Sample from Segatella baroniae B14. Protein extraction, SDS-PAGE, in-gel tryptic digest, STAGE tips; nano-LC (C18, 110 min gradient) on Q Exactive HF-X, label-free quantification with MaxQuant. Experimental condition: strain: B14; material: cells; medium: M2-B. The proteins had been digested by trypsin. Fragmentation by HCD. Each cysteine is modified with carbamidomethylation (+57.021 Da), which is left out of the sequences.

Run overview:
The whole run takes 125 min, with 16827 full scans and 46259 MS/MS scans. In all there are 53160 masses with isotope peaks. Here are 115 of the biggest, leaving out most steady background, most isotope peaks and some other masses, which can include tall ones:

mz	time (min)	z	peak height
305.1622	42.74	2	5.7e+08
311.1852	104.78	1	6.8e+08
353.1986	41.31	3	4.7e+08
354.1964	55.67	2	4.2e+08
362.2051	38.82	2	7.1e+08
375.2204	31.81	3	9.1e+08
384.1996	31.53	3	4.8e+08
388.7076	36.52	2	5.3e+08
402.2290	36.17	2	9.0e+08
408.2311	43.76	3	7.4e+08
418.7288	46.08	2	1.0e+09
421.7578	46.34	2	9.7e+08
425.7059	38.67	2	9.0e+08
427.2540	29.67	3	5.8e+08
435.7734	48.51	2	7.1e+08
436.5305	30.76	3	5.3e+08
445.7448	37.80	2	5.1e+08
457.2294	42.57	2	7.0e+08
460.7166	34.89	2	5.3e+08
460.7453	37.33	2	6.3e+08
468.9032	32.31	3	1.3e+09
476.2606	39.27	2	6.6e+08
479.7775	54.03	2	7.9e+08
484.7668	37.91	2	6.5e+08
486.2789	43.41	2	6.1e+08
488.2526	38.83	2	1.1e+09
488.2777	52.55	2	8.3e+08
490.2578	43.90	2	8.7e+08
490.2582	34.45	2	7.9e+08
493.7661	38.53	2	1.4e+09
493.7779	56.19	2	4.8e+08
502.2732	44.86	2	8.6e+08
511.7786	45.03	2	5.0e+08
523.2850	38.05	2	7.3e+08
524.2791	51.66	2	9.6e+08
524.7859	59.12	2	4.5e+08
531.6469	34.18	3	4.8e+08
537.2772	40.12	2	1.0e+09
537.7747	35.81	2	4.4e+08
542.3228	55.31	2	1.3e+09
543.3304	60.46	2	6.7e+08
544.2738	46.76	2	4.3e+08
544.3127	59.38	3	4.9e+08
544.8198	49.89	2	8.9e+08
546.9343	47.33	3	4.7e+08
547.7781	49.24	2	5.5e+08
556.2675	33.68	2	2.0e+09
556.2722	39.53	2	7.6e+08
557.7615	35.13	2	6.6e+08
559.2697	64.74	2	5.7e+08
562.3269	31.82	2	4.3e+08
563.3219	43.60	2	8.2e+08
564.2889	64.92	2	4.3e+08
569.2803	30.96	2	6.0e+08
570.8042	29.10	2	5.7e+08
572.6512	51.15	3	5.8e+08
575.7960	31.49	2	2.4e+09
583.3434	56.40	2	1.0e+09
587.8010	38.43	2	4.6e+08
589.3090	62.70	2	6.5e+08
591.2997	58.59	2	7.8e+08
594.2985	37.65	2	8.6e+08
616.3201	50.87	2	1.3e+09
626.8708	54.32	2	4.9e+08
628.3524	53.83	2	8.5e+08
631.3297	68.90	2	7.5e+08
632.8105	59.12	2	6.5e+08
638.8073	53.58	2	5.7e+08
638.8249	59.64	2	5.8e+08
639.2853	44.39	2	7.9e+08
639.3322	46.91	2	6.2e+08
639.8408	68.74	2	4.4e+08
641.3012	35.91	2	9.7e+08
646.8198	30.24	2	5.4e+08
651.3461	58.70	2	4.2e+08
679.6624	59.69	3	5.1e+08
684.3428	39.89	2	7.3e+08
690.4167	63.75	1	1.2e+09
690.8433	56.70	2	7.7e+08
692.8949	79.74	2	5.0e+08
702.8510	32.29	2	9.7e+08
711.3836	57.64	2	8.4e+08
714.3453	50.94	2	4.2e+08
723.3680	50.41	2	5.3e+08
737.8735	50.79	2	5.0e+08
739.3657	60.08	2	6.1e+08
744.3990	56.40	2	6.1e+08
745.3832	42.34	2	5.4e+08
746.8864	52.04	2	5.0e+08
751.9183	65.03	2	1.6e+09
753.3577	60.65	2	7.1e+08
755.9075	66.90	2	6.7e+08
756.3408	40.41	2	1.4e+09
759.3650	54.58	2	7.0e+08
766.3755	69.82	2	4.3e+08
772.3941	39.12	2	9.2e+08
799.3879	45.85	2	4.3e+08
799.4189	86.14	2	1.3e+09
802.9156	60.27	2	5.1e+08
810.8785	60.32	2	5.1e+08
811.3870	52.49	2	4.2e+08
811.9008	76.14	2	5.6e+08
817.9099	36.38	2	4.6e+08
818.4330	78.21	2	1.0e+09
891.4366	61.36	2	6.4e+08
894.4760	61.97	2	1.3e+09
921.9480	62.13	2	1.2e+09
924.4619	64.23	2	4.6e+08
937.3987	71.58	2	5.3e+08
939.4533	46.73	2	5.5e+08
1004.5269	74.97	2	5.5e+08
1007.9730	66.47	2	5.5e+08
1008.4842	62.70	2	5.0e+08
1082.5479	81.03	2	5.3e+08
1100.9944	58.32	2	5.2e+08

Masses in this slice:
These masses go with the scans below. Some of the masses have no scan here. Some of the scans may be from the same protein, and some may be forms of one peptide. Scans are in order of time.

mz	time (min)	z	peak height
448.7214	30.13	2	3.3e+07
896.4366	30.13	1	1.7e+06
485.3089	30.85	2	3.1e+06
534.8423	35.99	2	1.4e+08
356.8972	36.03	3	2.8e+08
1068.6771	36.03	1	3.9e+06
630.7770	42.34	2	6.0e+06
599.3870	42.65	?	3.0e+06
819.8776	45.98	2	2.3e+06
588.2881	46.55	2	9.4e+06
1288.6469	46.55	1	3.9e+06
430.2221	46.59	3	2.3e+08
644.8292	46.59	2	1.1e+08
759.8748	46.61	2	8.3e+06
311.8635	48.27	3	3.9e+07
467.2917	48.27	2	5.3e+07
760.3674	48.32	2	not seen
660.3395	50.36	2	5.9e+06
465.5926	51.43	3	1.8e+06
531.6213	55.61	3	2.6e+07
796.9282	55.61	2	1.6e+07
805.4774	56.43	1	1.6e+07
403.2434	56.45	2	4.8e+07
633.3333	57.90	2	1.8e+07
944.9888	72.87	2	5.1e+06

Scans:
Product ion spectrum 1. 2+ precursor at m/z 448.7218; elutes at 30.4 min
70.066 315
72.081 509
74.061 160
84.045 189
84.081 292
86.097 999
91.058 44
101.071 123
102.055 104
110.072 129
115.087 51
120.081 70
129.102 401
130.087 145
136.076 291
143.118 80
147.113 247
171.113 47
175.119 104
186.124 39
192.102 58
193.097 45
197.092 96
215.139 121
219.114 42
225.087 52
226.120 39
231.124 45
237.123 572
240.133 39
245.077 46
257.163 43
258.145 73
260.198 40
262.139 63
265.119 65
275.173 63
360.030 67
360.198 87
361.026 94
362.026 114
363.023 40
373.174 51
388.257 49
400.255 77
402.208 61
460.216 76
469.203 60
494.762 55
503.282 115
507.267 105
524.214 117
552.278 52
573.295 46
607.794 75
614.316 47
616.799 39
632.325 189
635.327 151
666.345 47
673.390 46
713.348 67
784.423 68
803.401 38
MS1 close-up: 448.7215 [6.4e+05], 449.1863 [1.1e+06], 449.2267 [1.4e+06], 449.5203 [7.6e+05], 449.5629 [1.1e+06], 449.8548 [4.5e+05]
Fragment ions:
74.061 a1
84.045 imm. E-H2O
84.081 imm. K-NH3
86.097 imm. L/I
101.071 imm. Q
102.055 imm. E
129.102 y1-H2O
130.087 y1-NH3
136.076 imm. Y
147.113 y1
237.123 a2
257.163 y2-H2O
258.145 y2-NH3
265.119 b2
275.173 y2
388.257 y3
503.282 y4
614.316 y5-H2O
632.325 y5
Proposed peptide: TYEDIQK [near certain]

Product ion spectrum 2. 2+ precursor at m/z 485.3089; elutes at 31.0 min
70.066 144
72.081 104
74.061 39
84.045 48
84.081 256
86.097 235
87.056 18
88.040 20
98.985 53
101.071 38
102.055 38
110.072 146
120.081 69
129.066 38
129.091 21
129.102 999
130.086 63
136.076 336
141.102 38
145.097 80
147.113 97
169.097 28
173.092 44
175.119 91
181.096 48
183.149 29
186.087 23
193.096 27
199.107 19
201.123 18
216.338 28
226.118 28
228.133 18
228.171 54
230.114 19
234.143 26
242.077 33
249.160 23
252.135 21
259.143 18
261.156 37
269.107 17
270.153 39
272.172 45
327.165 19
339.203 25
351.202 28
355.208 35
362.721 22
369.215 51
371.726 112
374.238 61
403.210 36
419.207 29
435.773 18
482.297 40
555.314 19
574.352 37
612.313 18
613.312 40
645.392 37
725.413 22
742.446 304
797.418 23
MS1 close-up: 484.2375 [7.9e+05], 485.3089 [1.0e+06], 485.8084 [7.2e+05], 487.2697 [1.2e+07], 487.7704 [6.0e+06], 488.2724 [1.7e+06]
Fragment ions:
70.066 imm. P
72.081 imm. V
74.061 imm. T
84.081 imm. K-NH3
86.097 imm. L/I
87.056 imm. N
129.102 y1-H2O
130.086 y1-NH3
147.113 y1
228.171 b2
249.160 b5(2+)
261.156 y2
362.721 y7-H2O(2+)
369.215 int PATV
371.726 y7(2+)
374.238 y3
435.773 y8(2+)
482.297 int PATVL
574.352 y5
645.392 y6
725.413 y7-NH3
742.446 y7
Proposed peptide: VKPATVLNK [near certain]

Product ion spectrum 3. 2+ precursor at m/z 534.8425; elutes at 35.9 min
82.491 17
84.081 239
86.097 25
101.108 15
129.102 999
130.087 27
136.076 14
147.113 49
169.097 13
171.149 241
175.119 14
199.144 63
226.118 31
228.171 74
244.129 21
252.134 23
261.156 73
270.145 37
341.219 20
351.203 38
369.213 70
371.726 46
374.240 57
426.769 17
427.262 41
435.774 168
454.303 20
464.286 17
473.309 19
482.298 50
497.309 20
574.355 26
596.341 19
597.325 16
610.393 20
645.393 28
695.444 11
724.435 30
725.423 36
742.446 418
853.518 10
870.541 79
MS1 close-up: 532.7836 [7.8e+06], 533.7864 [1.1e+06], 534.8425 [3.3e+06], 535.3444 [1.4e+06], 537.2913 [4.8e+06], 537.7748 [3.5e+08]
Compared with scan 2, the neutral mass is about 99.07 Da heavier. Shared peaks include scan 2's y1, y2, y3, y5, y6, y7, y7(2+) and y8(2+).
Fragment ions:
84.081 imm. K-NH3
86.097 imm. L/I
101.108 imm. K
129.102 y1-H2O
130.087 y1-NH3
147.113 y1
169.097 int PA
171.149 a2
199.144 b2
228.171 int VK
244.129 y2-NH3
252.134 int PAT-H2O
261.156 y2
270.145 int PAT
369.213 int PATV
371.726 y7(2+)
374.240 y3
426.769 y8-H2O(2+)
427.262 y8-NH3(2+)
435.774 y8(2+)
473.309 y4
482.298 int PATVL
574.355 y5
596.341 int PATVLN
645.393 y6
695.444 b7
724.435 y7-H2O
725.423 y7-NH3
742.446 y7
853.518 y8-NH3
870.541 y8
Proposed peptide: VVKPATVLNK [near certain]

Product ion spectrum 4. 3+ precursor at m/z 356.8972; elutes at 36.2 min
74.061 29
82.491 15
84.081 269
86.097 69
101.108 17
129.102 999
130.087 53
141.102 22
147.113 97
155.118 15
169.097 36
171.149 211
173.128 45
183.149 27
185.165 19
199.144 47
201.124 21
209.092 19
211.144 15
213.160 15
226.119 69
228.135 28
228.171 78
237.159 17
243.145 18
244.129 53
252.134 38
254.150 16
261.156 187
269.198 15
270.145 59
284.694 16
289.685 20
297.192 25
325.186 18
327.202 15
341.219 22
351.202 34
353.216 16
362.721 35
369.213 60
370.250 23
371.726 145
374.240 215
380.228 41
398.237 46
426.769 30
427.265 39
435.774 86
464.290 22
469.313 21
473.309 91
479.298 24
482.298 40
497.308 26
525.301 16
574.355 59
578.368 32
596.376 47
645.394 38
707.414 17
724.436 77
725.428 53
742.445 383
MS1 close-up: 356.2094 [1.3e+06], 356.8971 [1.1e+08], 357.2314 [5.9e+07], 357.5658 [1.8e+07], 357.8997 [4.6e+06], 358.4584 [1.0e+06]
The same neutral mass as scan 3, at another charge and at about the same time. Shared peaks include that scan's y2, y3, y4, y5, y6, y7, y7(2+) and y8(2+).
Fragment ions:
74.061 y1(2+)
84.081 imm. K-NH3
86.097 imm. L/I
101.108 imm. K
129.102 y1-H2O
130.087 y1-NH3
141.102 int PA-CO
147.113 y1
155.118 b3-H2O(2+)
169.097 int PA
171.149 a2
173.128 int TV-CO
185.165 int VL-CO
199.144 b2
201.124 int TV
213.160 int VL
228.135 int LN
228.171 int VK
237.159 y4(2+)
243.145 y2-H2O
244.129 y2-NH3
252.134 int PAT-H2O
261.156 y2
270.145 int PAT
289.685 b6-H2O(2+)
297.192 int KPA
327.202 int VLN
362.721 y7-H2O(2+)
369.213 int PATV
371.726 y7(2+)
374.240 y3
398.237 int KPAT
426.769 y8-H2O(2+)
427.265 y8-NH3(2+)
435.774 y8(2+)
473.309 y4
482.298 int PATVL
574.355 y5
578.368 b6-H2O
596.376 b6
645.394 y6
724.436 y7-H2O
742.445 y7
Proposed peptide: VVKPATVLNK [near certain]

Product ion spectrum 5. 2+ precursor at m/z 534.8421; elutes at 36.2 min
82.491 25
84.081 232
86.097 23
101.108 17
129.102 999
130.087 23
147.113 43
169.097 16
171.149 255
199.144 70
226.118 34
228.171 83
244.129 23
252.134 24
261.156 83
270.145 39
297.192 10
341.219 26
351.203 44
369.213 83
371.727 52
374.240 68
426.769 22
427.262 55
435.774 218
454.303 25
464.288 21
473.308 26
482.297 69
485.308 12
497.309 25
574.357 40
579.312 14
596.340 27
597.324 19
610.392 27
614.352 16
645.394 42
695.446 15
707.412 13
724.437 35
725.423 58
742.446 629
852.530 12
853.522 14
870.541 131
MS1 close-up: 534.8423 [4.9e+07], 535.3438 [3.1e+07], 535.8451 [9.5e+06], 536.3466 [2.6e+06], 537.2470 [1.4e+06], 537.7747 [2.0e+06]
Same neutral mass as scan 4, at another charge and at about the same time. Shared peaks include scan 4's y2, y3, y4, y5, y6, y7, y7(2+) and y8(2+).
Fragment ions:
84.081 imm. K-NH3
86.097 imm. L/I
101.108 imm. K
129.102 y1-H2O
130.087 y1-NH3
147.113 y1
169.097 int PA
171.149 a2
199.144 b2
228.171 int VK
244.129 y2-NH3
252.134 int PAT-H2O
261.156 y2
270.145 int PAT
297.192 int KPA
369.213 int PATV
371.727 y7(2+)
374.240 y3
426.769 y8-H2O(2+)
427.262 y8-NH3(2+)
435.774 y8(2+)
473.308 y4
482.297 int PATVL
485.308 y9(2+)
574.357 y5
596.340 int PATVLN
645.394 y6
695.446 b7
724.437 y7-H2O
725.423 y7-NH3
742.446 y7
852.530 y8-H2O
853.522 y8-NH3
870.541 y8
Proposed peptide: VVKPATVLNK [near certain]

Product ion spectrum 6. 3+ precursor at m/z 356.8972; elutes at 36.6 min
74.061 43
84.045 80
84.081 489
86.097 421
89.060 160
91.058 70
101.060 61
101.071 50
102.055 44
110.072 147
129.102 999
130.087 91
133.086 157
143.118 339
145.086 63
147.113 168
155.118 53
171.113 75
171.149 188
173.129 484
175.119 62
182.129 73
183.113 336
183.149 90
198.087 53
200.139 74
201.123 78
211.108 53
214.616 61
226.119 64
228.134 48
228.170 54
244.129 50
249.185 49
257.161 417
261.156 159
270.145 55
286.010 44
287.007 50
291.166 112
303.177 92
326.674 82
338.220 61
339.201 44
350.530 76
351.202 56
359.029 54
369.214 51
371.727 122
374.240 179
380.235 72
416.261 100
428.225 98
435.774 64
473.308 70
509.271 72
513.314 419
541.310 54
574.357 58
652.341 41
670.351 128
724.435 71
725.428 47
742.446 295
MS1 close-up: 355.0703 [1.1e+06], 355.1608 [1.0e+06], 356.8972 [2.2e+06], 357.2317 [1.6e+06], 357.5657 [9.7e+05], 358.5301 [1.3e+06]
Same precursor as scan 4 and at about the same time. Shared peaks include that scan's y1(2+), y2, y3, y4, y5, y7, y7(2+) and y8(2+).
Fragment ions:
74.061 y1(2+)
84.081 imm. K-NH3
86.097 imm. L/I
129.102 y1-H2O
130.087 y1-NH3
147.113 y1
155.118 b3-H2O(2+)
171.149 a2
244.129 y2-NH3
261.156 y2
270.145 int PAT
369.214 int PATV
371.727 y7(2+)
374.240 y3
435.774 y8(2+)
473.308 y4
574.357 y5
724.435 y7-H2O
742.446 y7
Proposed peptide: VVKPATVLNK [near certain]

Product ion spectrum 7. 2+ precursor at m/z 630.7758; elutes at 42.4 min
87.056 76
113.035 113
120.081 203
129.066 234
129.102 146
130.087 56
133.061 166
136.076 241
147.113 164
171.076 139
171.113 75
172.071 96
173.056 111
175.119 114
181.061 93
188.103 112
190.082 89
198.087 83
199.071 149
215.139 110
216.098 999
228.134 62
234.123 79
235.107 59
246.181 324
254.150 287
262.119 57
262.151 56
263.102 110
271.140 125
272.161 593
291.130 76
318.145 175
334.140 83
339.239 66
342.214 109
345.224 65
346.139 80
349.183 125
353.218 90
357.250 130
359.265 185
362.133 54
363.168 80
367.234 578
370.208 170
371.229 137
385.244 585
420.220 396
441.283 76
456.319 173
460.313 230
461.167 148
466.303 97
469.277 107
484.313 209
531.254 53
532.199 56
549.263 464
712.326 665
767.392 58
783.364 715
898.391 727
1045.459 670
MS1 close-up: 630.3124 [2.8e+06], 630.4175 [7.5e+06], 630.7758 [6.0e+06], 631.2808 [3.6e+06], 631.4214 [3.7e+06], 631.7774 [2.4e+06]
Fragment ions:
87.056 imm. N
120.081 imm. F
136.076 imm. Y
175.119 y1
188.103 a2
198.087 b2-H2O
199.071 b2-NH3
216.098 b2
234.123 int NF-CO
235.107 int AY
262.119 int NF
262.151 y2
263.102 int FD
334.140 int FDA
346.139 b3-NH3
349.183 y3
363.168 b3
420.220 y4
461.167 b4-NH3
531.254 y5-H2O
532.199 b5-NH3
549.263 y5
712.326 y6
783.364 y7
898.391 y8
1045.459 y9
Proposed peptide: TNFDAYEASSR [near certain]

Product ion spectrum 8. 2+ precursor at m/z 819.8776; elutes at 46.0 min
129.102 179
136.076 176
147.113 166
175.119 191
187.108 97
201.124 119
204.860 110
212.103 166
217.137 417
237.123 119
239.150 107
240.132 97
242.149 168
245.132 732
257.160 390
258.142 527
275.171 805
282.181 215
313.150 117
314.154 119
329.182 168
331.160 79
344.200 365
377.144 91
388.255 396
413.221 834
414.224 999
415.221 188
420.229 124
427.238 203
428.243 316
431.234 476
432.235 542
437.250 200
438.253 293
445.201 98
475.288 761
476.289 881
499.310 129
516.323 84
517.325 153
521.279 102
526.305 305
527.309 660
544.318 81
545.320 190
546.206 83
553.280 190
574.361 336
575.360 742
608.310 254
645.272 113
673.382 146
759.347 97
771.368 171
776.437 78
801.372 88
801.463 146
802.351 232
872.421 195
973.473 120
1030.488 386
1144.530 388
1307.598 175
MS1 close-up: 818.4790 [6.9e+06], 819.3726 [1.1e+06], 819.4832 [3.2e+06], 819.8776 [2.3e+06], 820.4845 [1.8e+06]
Fragment ions:
129.102 y1-H2O
136.076 imm. Y
147.113 y1
212.103 b3-H2O
313.150 b4-H2O
331.160 b4
420.229 y3
521.279 y4
608.310 y5
771.368 y6
872.421 y7
973.473 y8
1030.488 y9
1144.530 y10
1307.598 y11
Proposed peptide: GTATYNGTTYSTCLK isolated at M+1 [very likely]

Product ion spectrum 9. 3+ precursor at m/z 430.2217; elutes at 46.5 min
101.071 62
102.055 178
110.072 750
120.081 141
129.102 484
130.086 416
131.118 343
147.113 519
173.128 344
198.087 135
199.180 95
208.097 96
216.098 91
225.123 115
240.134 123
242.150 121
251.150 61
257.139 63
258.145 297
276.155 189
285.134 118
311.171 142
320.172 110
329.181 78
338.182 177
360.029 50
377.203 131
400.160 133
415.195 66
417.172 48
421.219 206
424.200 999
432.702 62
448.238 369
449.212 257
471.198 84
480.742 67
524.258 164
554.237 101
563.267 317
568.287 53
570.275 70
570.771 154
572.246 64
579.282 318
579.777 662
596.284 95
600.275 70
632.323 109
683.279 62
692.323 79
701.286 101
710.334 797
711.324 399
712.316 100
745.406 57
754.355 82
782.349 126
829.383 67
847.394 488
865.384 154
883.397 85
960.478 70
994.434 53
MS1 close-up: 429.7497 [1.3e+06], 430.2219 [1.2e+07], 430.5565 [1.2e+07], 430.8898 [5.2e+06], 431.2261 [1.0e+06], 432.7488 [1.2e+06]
Fragment ions:
101.071 imm. Q
102.055 imm. E
110.072 imm. H
120.081 imm. F
129.102 y1-H2O
130.086 y1-NH3
147.113 y1
198.087 int QS-H2O
216.098 int QS
225.123 b2-NH3
242.150 b2
251.150 int IH
257.139 int HF-CO
258.145 y2-H2O
276.155 y2
285.134 int HF
311.171 b3-H2O
320.172 int SIH-H2O
329.181 b3
338.182 int SIH
377.203 y3
400.160 int HFD
415.195 y7-H2O(2+)
424.200 y7(2+)
448.238 y4
471.198 int HFDA
480.742 y8(2+)
524.258 y9(2+)
563.267 y5
579.282 y10-H2O(2+)
579.777 y10-NH3(2+)
692.323 y6-H2O
710.334 y6
829.383 y7-H2O
847.394 y7
960.478 y8
Proposed peptide: IQSIHFDATEK [near certain]

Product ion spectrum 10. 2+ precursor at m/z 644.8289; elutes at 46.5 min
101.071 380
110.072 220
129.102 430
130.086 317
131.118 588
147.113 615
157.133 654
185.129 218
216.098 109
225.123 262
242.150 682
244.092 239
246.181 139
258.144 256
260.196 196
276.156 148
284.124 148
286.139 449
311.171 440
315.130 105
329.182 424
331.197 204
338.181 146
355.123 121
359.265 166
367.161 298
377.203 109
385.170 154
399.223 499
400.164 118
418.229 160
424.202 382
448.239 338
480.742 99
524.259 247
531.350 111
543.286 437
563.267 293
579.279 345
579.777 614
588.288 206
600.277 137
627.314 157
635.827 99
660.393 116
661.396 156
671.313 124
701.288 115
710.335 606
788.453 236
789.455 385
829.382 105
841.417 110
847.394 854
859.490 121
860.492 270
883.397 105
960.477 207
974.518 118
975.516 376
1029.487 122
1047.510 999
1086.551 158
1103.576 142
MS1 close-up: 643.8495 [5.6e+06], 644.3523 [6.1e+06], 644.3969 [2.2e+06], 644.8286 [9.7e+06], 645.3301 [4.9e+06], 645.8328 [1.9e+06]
The same neutral mass as scan 9, in a different charge state and at about the same time. Shared peaks include that scan's y4, y5, y6, y7, y7(2+), y8, y8(2+) and y9(2+).
Fragment ions:
101.071 imm. Q
110.072 imm. H
129.102 y1-H2O
130.086 y1-NH3
147.113 y1
216.098 int QS
225.123 b2-NH3
242.150 b2
258.144 y2-H2O
276.156 y2
311.171 b3-H2O
329.182 b3
338.181 int SIH
377.203 y3
400.164 int HFD
424.202 y7(2+)
448.239 y4
480.742 y8(2+)
524.259 y9(2+)
563.267 y5
579.279 y10-H2O(2+)
579.777 y10-NH3(2+)
588.288 y10(2+)
635.827 precursor-H2O(2+)
710.335 y6
829.382 y7-H2O
841.417 b7
847.394 y7
960.477 y8
1047.510 y9
Proposed peptide: IQSIHFDATEK [near certain]
Probably co-isolated: AIQDAGAEATVIK [z=2] - b2 185.129, y2 260.196, y3 359.265, y5 531.350, b7 627.314, y6 660.393, y8 788.453, y9 859.490, y10 974.518

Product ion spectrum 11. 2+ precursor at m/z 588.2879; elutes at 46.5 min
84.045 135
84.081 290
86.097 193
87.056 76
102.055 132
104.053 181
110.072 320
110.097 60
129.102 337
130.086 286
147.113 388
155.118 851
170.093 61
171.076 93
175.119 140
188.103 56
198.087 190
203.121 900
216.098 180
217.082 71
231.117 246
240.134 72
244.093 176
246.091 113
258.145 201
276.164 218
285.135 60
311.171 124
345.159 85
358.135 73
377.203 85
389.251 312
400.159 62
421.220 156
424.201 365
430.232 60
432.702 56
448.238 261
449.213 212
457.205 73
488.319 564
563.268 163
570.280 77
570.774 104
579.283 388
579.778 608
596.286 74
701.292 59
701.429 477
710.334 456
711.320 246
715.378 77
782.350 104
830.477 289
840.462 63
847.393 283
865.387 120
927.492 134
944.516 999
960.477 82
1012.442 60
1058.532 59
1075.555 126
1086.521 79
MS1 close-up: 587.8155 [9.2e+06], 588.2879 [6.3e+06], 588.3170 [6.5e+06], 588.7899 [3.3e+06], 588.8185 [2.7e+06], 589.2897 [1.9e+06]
Against scan 10, this peptide measures about 113.08 Da lighter. The peaks in common include scan 10's y1, y3, y4, y5, y6, y7, y7(2+) and y8. Shifted by that mass: scan 10's b3 to 216.098 (b2 here).
Fragment ions:
84.045 imm. E-H2O
84.081 imm. K-NH3
86.097 imm. L/I
102.055 imm. E
110.072 imm. H
129.102 y1-H2O
130.086 y1-NH3
147.113 y1
188.103 a2
198.087 b2-H2O
216.098 b2
258.145 y2-H2O
311.171 b3-H2O
377.203 y3
400.159 int HFD
424.201 y7(2+)
430.232 y4-H2O
448.238 y4
449.213 b4-NH3
563.268 y5
579.283 precursor-H2O(2+)
579.778 precursor-NH3(2+)
596.286 b5-NH3
710.334 y6
782.350 b7-NH3
847.393 y7
960.477 y8
1012.442 b9-NH3
Proposed peptide: QSIHFDATEK [near certain]

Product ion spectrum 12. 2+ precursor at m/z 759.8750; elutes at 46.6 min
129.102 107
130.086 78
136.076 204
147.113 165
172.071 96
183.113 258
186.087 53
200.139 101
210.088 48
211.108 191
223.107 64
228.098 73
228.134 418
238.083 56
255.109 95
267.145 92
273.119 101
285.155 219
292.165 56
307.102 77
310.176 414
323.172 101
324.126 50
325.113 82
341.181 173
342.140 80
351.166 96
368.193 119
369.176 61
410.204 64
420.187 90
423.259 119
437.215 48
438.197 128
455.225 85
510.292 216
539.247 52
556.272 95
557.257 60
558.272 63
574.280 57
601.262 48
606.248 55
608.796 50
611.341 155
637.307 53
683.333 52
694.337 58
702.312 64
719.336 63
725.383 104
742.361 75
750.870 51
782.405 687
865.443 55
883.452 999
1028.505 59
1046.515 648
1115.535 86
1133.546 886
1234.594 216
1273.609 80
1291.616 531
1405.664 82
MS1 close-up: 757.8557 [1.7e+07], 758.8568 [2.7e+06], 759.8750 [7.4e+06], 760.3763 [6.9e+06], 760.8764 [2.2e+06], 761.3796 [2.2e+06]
Fragment ions:
129.102 y1-H2O
130.086 y1-NH3
136.076 imm. Y
147.113 y1
172.071 int NG
200.139 a2
211.108 b2-NH3
228.134 b2
255.109 int NGT-H2O
267.145 b3-H2O
273.119 int NGT
285.155 b3
292.165 y2-H2O
310.176 y2
368.193 b4-H2O
369.176 b4-NH3
423.259 y3
455.225 b5-H2O
510.292 y4
558.272 y10-H2O(2+)
608.796 y11-H2O(2+)
611.341 y5
637.307 y12-H2O(2+)
719.336 b7-H2O
725.383 y6
750.870 precursor-H2O(2+)
782.405 y7
865.443 y8-H2O
883.452 y8
1028.505 y9-H2O
1046.515 y9
1115.535 y10-H2O
1133.546 y10
1234.594 y11
1273.609 y12-H2O
1291.616 y12
1405.664 y13
Proposed peptide: LNGTSYTGNTSIYK [near certain]

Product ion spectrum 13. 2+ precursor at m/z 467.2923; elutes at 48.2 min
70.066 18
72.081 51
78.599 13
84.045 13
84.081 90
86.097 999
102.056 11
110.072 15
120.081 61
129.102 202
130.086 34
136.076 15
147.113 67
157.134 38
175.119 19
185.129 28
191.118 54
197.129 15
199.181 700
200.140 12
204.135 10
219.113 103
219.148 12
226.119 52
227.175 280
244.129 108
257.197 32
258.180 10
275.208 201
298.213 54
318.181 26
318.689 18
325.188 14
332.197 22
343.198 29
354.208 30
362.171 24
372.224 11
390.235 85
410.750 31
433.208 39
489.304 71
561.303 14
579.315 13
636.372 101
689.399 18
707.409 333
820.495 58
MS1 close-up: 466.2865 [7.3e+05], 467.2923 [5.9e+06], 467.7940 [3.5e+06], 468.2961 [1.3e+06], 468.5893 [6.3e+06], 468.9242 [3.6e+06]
Fragment ions:
72.081 imm. V
84.081 imm. K-NH3
86.097 imm. L/I
120.081 imm. F
129.102 y1-H2O
130.086 y1-NH3
147.113 y1
157.134 int LA-CO
185.129 int LA
191.118 int AF-CO
199.181 a2
219.113 int AF
227.175 b2
244.129 int DK
257.197 y2-H2O
258.180 y2-NH3
275.208 y2
298.213 b3
318.181 int AFV
318.689 y5(2+)
332.197 int LAF
343.198 int VDK
354.208 y6(2+)
362.171 int FVD
372.224 y3-H2O
390.235 y3
410.750 y7(2+)
433.208 int AFVD
489.304 y4
636.372 y5
689.399 y6-H2O
707.409 y6
820.495 y7
Proposed peptide: LLAFVDKK [near certain]

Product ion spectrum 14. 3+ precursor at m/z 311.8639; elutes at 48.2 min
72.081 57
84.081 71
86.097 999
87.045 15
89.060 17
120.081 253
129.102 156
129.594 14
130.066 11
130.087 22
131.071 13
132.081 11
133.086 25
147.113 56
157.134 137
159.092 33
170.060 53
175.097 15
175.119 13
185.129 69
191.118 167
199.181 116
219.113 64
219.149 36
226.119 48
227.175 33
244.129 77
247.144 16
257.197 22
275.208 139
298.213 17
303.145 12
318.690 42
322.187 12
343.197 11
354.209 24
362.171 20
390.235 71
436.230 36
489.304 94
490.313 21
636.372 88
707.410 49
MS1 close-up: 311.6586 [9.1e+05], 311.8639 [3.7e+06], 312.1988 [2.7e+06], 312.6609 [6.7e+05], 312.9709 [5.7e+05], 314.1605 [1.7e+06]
The same neutral mass as scan 13, in a different charge state and at about the same time. The peaks in common include scan 13's y1, y2, y3, y4, y5, y5(2+), y6 and y6(2+).
Fragment ions:
72.081 imm. V
84.081 imm. K-NH3
86.097 imm. L/I
120.081 imm. F
129.102 y1-H2O
129.594 y2-NH3(2+)
130.087 y1-NH3
147.113 y1
157.134 int LA-CO
185.129 int LA
191.118 int AF-CO
199.181 a2
219.113 int AF
219.149 int FV-CO
227.175 b2
244.129 int DK
247.144 int FV
257.197 y2-H2O
275.208 y2
298.213 b3
318.690 y5(2+)
343.197 int VDK
354.209 y6(2+)
362.171 int FVD
390.235 y3
489.304 y4
636.372 y5
707.410 y6
Proposed peptide: LLAFVDKK [near certain]

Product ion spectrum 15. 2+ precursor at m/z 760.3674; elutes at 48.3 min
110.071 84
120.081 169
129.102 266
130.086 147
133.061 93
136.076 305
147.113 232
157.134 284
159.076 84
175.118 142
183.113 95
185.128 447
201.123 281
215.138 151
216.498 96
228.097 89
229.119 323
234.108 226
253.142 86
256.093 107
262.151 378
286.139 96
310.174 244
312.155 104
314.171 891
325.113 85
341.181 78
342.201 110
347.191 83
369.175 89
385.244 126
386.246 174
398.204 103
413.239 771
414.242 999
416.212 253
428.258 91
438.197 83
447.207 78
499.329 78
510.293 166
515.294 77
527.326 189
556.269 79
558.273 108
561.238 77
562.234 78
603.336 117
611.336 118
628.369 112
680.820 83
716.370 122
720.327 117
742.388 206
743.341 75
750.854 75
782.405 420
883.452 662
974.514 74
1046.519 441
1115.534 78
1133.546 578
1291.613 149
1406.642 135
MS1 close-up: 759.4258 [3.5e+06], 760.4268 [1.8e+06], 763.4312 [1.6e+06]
Relative to scan 12, this peptide measures about 0.98 Da heavier. Shared peaks include that scan's y2, y4, y5, y7, y8, y9, y10 and y12. Shifted by that mass: that scan's b2 to 229.119, b3 to 286.139, y13 to 1406.642.
Fragment ions:
129.102 y1-H2O
130.086 y1-NH3
136.076 imm. Y
147.113 y1
201.123 a2
229.119 b2
286.139 b3
310.174 y2
369.175 b4-H2O
416.212 int NTSI
510.293 y4
558.273 y10-H2O(2+)
611.336 y5
720.327 b7-H2O
782.405 y7
883.452 y8
1046.519 y9
1115.534 y10-H2O
1133.546 y10
1291.613 y12
1406.642 y13
Proposed peptide: LN(deam)GTSYTGNTSIYK [near certain]

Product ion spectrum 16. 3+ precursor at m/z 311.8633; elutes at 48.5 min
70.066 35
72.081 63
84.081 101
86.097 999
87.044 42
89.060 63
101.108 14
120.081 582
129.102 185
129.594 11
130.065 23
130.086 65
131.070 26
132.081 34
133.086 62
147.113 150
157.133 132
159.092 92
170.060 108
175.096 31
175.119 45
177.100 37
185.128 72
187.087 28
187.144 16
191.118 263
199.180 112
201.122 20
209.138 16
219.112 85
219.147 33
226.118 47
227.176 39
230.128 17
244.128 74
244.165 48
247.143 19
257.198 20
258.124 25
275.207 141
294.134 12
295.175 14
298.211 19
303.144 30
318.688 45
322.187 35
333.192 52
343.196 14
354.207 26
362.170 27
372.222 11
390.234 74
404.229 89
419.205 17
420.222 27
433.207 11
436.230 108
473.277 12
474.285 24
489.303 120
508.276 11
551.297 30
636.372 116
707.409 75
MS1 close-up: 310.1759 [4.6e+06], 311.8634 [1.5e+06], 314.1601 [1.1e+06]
The same precursor as scan 14 and at about the same time. Shared peaks include that scan's y1, y2, y3, y4, y5, y5(2+), y6 and y6(2+).
Fragment ions:
72.081 imm. V
84.081 imm. K-NH3
86.097 imm. L/I
101.108 imm. K
120.081 imm. F
129.102 y1-H2O
129.594 y2-NH3(2+)
130.086 y1-NH3
147.113 y1
157.133 int LA-CO
185.128 int LA
191.118 int AF-CO
199.180 a2
219.112 int AF
219.147 int FV-CO
227.176 b2
244.128 int DK
247.143 int FV
257.198 y2-H2O
275.207 y2
298.211 b3
318.688 y5(2+)
343.196 int VDK
354.207 y6(2+)
362.170 int FVD
372.222 y3-H2O
390.234 y3
433.207 int AFVD
489.303 y4
636.372 y5
707.409 y6
Proposed peptide: LLAFVDKK [near certain]

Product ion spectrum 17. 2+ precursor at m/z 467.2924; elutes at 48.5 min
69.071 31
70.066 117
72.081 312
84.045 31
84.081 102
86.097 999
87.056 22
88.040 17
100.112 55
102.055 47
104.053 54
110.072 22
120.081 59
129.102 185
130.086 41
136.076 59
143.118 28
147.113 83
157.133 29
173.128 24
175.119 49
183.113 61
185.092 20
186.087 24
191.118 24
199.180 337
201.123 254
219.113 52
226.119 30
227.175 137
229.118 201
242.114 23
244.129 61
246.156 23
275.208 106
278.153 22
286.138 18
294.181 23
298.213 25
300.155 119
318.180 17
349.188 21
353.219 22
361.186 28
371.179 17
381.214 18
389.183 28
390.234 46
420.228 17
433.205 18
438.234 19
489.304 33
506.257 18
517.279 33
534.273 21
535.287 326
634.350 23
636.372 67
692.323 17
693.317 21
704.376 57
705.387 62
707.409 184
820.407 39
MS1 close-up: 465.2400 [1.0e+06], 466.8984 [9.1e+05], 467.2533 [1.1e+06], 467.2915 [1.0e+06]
Same precursor as scan 13 and at about the same time. The peaks in common include scan 13's b2, b3, y1, y2, y3, y4, y5 and y6.
Fragment ions:
72.081 imm. V
84.081 imm. K-NH3
86.097 imm. L/I
88.040 imm. D
120.081 imm. F
129.102 y1-H2O
130.086 y1-NH3
147.113 y1
191.118 int AF-CO
199.180 a2
219.113 int AF
227.175 b2
244.129 int DK
275.208 y2
298.213 b3
318.180 int AFV
390.234 y3
433.205 int AFVD
489.304 y4
636.372 y5
707.409 y6
Proposed peptide: LLAFVDKK [near certain]
Probably co-isolated: IDAVPGSFK [z=2] - b2 229.118, y2 294.181, b3 300.155, y3 381.214, y4 438.234, y5 535.287

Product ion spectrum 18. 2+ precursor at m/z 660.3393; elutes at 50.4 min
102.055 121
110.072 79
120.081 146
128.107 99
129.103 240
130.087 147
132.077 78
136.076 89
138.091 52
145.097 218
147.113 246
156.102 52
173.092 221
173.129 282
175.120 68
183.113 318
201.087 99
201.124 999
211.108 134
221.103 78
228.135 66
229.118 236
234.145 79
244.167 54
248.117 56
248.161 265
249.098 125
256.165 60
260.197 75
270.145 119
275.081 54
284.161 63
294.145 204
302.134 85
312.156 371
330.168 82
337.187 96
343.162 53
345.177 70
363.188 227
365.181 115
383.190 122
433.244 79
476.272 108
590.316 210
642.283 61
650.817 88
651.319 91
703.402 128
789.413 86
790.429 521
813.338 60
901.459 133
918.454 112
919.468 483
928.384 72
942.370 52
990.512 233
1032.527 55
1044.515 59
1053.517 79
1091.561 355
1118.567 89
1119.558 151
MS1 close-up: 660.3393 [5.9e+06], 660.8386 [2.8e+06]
Fragment ions:
102.055 a1
129.103 y1-H2O
130.087 y1-NH3
145.097 int TA-CO
147.113 y1
173.092 int TA
201.087 int AE
201.124 a2
211.108 b2-H2O
228.135 int LN
229.118 b2
248.161 y2
302.134 int TAE
312.156 b3-H2O
330.168 b3
343.162 int NID
345.177 y3-H2O
363.188 y3
383.190 b4-H2O
476.272 y4
590.316 y5
703.402 y6
790.429 y7
901.459 y8-H2O
919.468 y8
990.512 y9
1091.561 y10
Proposed peptide: EVTAESLNIDTK [near certain]
Probably co-isolated: VTSLEDQLAQSK [z=2] - y2 234.145, y4 433.244, y7 789.413, y8 918.454, y10 1118.567

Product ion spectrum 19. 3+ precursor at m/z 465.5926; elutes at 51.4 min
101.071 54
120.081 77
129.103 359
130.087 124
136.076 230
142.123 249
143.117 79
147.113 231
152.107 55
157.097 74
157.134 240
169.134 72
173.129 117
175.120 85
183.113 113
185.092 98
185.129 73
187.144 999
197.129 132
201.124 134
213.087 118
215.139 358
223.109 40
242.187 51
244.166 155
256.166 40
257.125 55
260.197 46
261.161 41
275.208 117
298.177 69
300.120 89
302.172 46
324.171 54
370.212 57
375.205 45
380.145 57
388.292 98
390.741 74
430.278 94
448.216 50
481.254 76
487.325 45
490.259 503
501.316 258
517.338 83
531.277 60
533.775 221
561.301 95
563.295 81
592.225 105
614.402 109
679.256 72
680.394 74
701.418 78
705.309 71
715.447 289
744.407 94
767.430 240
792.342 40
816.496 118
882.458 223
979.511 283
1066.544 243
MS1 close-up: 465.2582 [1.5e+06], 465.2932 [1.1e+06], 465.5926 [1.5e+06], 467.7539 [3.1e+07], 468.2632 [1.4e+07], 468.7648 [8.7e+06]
Fragment ions:
129.103 y1-H2O
130.087 y1-NH3
136.076 imm. Y
147.113 y1
157.097 int SP-CO
173.129 int IS-CO
183.113 int IS-H2O
185.092 int SP
187.144 a2
197.129 b2-H2O
201.124 int IS
213.087 int PD
215.139 b2
242.187 int IK
275.208 y2
298.177 int ISP
300.120 int SPD
302.172 int TIS
380.145 int SYE
388.292 y3
481.254 y8-H2O(2+)
490.259 y8(2+)
517.338 y4
533.775 y9(2+)
592.225 int PDSYE
680.394 y5
705.309 int PDSYEI
767.430 y6
882.458 y7
979.511 y8
1066.544 y9
Proposed peptide: ITISPDSYEIKK isolated at M+1 [near certain]

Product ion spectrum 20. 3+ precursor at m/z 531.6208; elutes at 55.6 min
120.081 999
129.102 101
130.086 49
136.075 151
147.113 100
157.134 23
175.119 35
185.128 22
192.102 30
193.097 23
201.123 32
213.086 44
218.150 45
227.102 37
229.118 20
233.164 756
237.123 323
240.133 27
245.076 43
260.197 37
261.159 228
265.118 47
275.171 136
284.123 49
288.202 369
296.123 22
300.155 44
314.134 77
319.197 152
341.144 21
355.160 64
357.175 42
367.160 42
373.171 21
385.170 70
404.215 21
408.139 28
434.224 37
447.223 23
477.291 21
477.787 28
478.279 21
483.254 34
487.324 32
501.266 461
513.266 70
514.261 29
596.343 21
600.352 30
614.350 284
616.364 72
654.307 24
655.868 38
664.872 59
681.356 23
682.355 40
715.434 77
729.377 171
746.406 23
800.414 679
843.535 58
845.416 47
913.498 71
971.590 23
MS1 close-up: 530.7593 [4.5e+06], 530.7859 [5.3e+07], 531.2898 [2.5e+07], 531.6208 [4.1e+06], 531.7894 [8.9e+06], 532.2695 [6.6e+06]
Compared with scan 1, this peptide measures about 696.41 Da heavier. Shared peaks include that scan's b2 and y1. Shifted by that mass: that scan's y2 to 971.590 (y8 here).
Fragment ions:
129.102 y1-H2O
130.086 y1-NH3
136.075 imm. Y
147.113 y1
237.123 a2
260.197 y2
265.118 b2
477.291 y8-H2O(2+)
477.787 y8-NH3(2+)
487.324 y4
600.352 y10(2+)
616.364 y5
655.868 y11-H2O(2+)
664.872 y11(2+)
715.434 y6
746.406 y12(2+)
843.535 y7
971.590 y8
Proposed peptide: TYEDIQKVEVQLK [near certain]
Probably co-isolated: FLADLPEGAK [z=2] - y2 218.150, b2 261.159, y3 275.171, y4 404.215, b4 447.223, y5 501.266, y6 614.350, y7 729.377, y8 800.414, y9 913.498

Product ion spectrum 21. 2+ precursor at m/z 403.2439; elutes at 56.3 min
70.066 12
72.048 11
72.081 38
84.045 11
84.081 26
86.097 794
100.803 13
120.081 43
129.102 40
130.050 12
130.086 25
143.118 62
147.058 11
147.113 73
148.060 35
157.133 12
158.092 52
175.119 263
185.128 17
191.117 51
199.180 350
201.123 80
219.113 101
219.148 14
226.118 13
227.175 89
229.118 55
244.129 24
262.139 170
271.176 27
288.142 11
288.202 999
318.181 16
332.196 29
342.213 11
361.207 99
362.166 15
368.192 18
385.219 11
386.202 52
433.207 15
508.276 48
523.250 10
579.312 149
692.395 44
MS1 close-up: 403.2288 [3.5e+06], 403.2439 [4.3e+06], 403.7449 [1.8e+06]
Compared with scan 16, this peptide measures about 128.09 Da lighter. The peaks in common include scan 16's b2 and y1. Shifted by that mass: that scan's y3 to 262.139 (y2 here), y4 to 361.207 (y3 here), y5 to 508.276 (y4 here), y6 to 579.312 (y5 here).
Fragment ions:
72.081 imm. V
84.081 imm. K-NH3
86.097 imm. L/I
120.081 imm. F
129.102 y1-H2O
130.086 y1-NH3
147.113 y1
157.133 int LA-CO
185.128 int LA
191.117 int AF-CO
199.180 a2
219.113 int AF
227.175 b2
244.129 y2-H2O
262.139 y2
318.181 int AFV
332.196 int LAF
361.207 y3
433.207 int AFVD
508.276 y4
579.312 y5
692.395 y6
Proposed peptide: LLAFVDK [near certain]

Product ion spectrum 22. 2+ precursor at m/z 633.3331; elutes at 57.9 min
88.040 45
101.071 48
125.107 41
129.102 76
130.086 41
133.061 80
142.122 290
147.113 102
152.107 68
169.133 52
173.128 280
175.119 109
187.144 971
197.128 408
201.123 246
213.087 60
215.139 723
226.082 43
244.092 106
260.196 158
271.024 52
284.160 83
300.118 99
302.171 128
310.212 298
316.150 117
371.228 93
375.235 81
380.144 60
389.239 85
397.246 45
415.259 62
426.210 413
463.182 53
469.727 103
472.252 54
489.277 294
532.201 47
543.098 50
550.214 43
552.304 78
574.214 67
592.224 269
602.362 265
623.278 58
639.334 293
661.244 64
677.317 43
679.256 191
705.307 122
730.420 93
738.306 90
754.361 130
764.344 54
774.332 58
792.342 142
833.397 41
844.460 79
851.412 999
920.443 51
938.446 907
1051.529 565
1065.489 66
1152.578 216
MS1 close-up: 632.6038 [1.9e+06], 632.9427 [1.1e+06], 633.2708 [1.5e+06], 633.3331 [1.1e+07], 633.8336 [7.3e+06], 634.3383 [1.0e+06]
Fragment ions:
88.040 imm. D
129.102 y1-H2O
130.086 y1-NH3
147.113 y1
173.128 int IS-CO
187.144 a2
197.128 b2-H2O
201.123 int IS
213.087 int PD
215.139 b2
260.196 y2
284.160 int TIS-H2O
300.118 int SPD
302.171 int TIS
310.212 b3-H2O
371.228 y3-H2O
380.144 int SYE
389.239 y3
397.246 b4-H2O
415.259 b4
426.210 y7(2+)
463.182 int PDSY
469.727 y8(2+)
552.304 y4
592.224 int PDSYE
639.334 y5
705.307 int PDSYEI
754.361 y6
833.397 y7-H2O
851.412 y7
920.443 y8-H2O
938.446 y8
1051.529 y9
1152.578 y10
Proposed peptide: ITISPDSYEIK [near certain]

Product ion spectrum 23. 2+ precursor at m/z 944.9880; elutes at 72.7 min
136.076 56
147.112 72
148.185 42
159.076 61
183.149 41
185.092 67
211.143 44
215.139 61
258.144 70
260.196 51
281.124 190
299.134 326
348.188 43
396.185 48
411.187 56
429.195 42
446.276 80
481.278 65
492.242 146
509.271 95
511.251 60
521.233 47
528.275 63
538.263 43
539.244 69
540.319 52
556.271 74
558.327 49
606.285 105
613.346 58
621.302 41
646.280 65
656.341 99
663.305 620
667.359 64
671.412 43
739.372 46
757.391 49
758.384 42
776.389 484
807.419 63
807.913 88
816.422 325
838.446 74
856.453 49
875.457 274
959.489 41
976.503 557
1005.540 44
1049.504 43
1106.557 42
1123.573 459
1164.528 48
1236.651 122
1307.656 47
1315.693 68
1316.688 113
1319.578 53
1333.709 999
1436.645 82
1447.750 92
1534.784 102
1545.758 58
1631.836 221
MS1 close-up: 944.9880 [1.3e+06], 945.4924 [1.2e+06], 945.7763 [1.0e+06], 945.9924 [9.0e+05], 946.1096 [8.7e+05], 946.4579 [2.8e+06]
Fragment ions:
147.112 y1
159.076 b2
183.149 int PL-CO
185.092 int PS
211.143 int PL
258.144 b3
281.124 int PSN-H2O
299.134 int PSN
348.188 y3
396.185 int PSNP
492.242 y5
509.271 int PSNPL
528.275 a6
538.263 b6-H2O
539.244 b6-NH3
556.271 b6
558.327 int PLFTV
606.285 y6
646.280 y7-NH3
656.341 int PSNPLF
663.305 y7
667.359 y13(2+)
671.412 int PLFTVI
758.384 y8-H2O
776.389 y8
807.419 y16-H2O(2+)
807.913 y16-NH3(2+)
816.422 y16(2+)
875.457 y9
976.503 y10
1123.573 y11
1236.651 y12
1315.693 y13-H2O
1316.688 y13-NH3
1333.709 y13
1447.750 y14
1534.784 y15
1631.836 y16
Proposed peptide: TGVPSNPLFTVIGNGSNSK [near certain]
Probably co-isolated: ELADIDGEQLSNIGSQDM(ox)NDQVWLK [z=3] - y2 260.196, b4 429.195, y3 446.276, y8 1049.504, y9 1164.528, y12 1436.645

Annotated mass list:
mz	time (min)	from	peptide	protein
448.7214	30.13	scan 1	TYEDIQK	raiA
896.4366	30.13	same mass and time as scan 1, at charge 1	TYEDIQK	raiA
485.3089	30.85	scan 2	VKPATVLNK	raiA
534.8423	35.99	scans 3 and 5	VVKPATVLNK	raiA
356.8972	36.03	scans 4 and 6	VVKPATVLNK	raiA
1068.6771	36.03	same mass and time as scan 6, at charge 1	VVKPATVLNK	raiA
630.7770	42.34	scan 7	TNFDAYEASSR	Pectate lyase/Amb allergen (D8DY66)
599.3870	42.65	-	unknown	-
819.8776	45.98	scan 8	GTATYNGTTYSTCLK isolated at M+1	Pectate lyase/Amb allergen (D8DY66)
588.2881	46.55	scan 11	QSIHFDATEK	raiA
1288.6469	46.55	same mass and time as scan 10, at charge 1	IQSIHFDATEK	raiA
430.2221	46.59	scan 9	IQSIHFDATEK	raiA
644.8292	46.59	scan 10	IQSIHFDATEK	raiA
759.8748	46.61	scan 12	LNGTSYTGNTSIYK	Pectate lyase/Amb allergen (D8DY66)
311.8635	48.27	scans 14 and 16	LLAFVDKK	raiA
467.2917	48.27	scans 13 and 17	LLAFVDKK	raiA
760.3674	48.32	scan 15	LN(deam)GTSYTGNTSIYK	Pectate lyase/Amb allergen (D8DY66)
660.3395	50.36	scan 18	EVTAESLNIDTK	Pectate lyase/Amb allergen (D8DY66)
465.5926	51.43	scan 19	ITISPDSYEIKK isolated at M+1	Pectate lyase/Amb allergen (D8DY66)
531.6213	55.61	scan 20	TYEDIQKVEVQLK	raiA
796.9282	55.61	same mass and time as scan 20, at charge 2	TYEDIQKVEVQLK	raiA
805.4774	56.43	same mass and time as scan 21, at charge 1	LLAFVDK	raiA
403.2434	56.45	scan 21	LLAFVDK	raiA
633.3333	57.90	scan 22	ITISPDSYEIK	Pectate lyase/Amb allergen (D8DY66)
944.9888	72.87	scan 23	TGVPSNPLFTVIGNGSNSK	Pectate lyase/Amb allergen (D8DY66)

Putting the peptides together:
- Scans 1, 2, 3, 4, 5, 6, 9, 10, 11, 13, 14, 16, 17, 20 and 21: 8 peptides of Ribosomal subunit interface protein (raiA, D8DU26, Segatella baroniae). These scans cover residues 5-23 and 30-52 of its 99 residues.
- Scans 7, 8, 12, 15, 18, 19, 22 and 23: 7 peptides of Pectate lyase/Amb allergen (PBR_2104, D8DY66, Segatella baroniae). These scans cover residues 502-524, 650-683 and 714-739 of its 751 residues.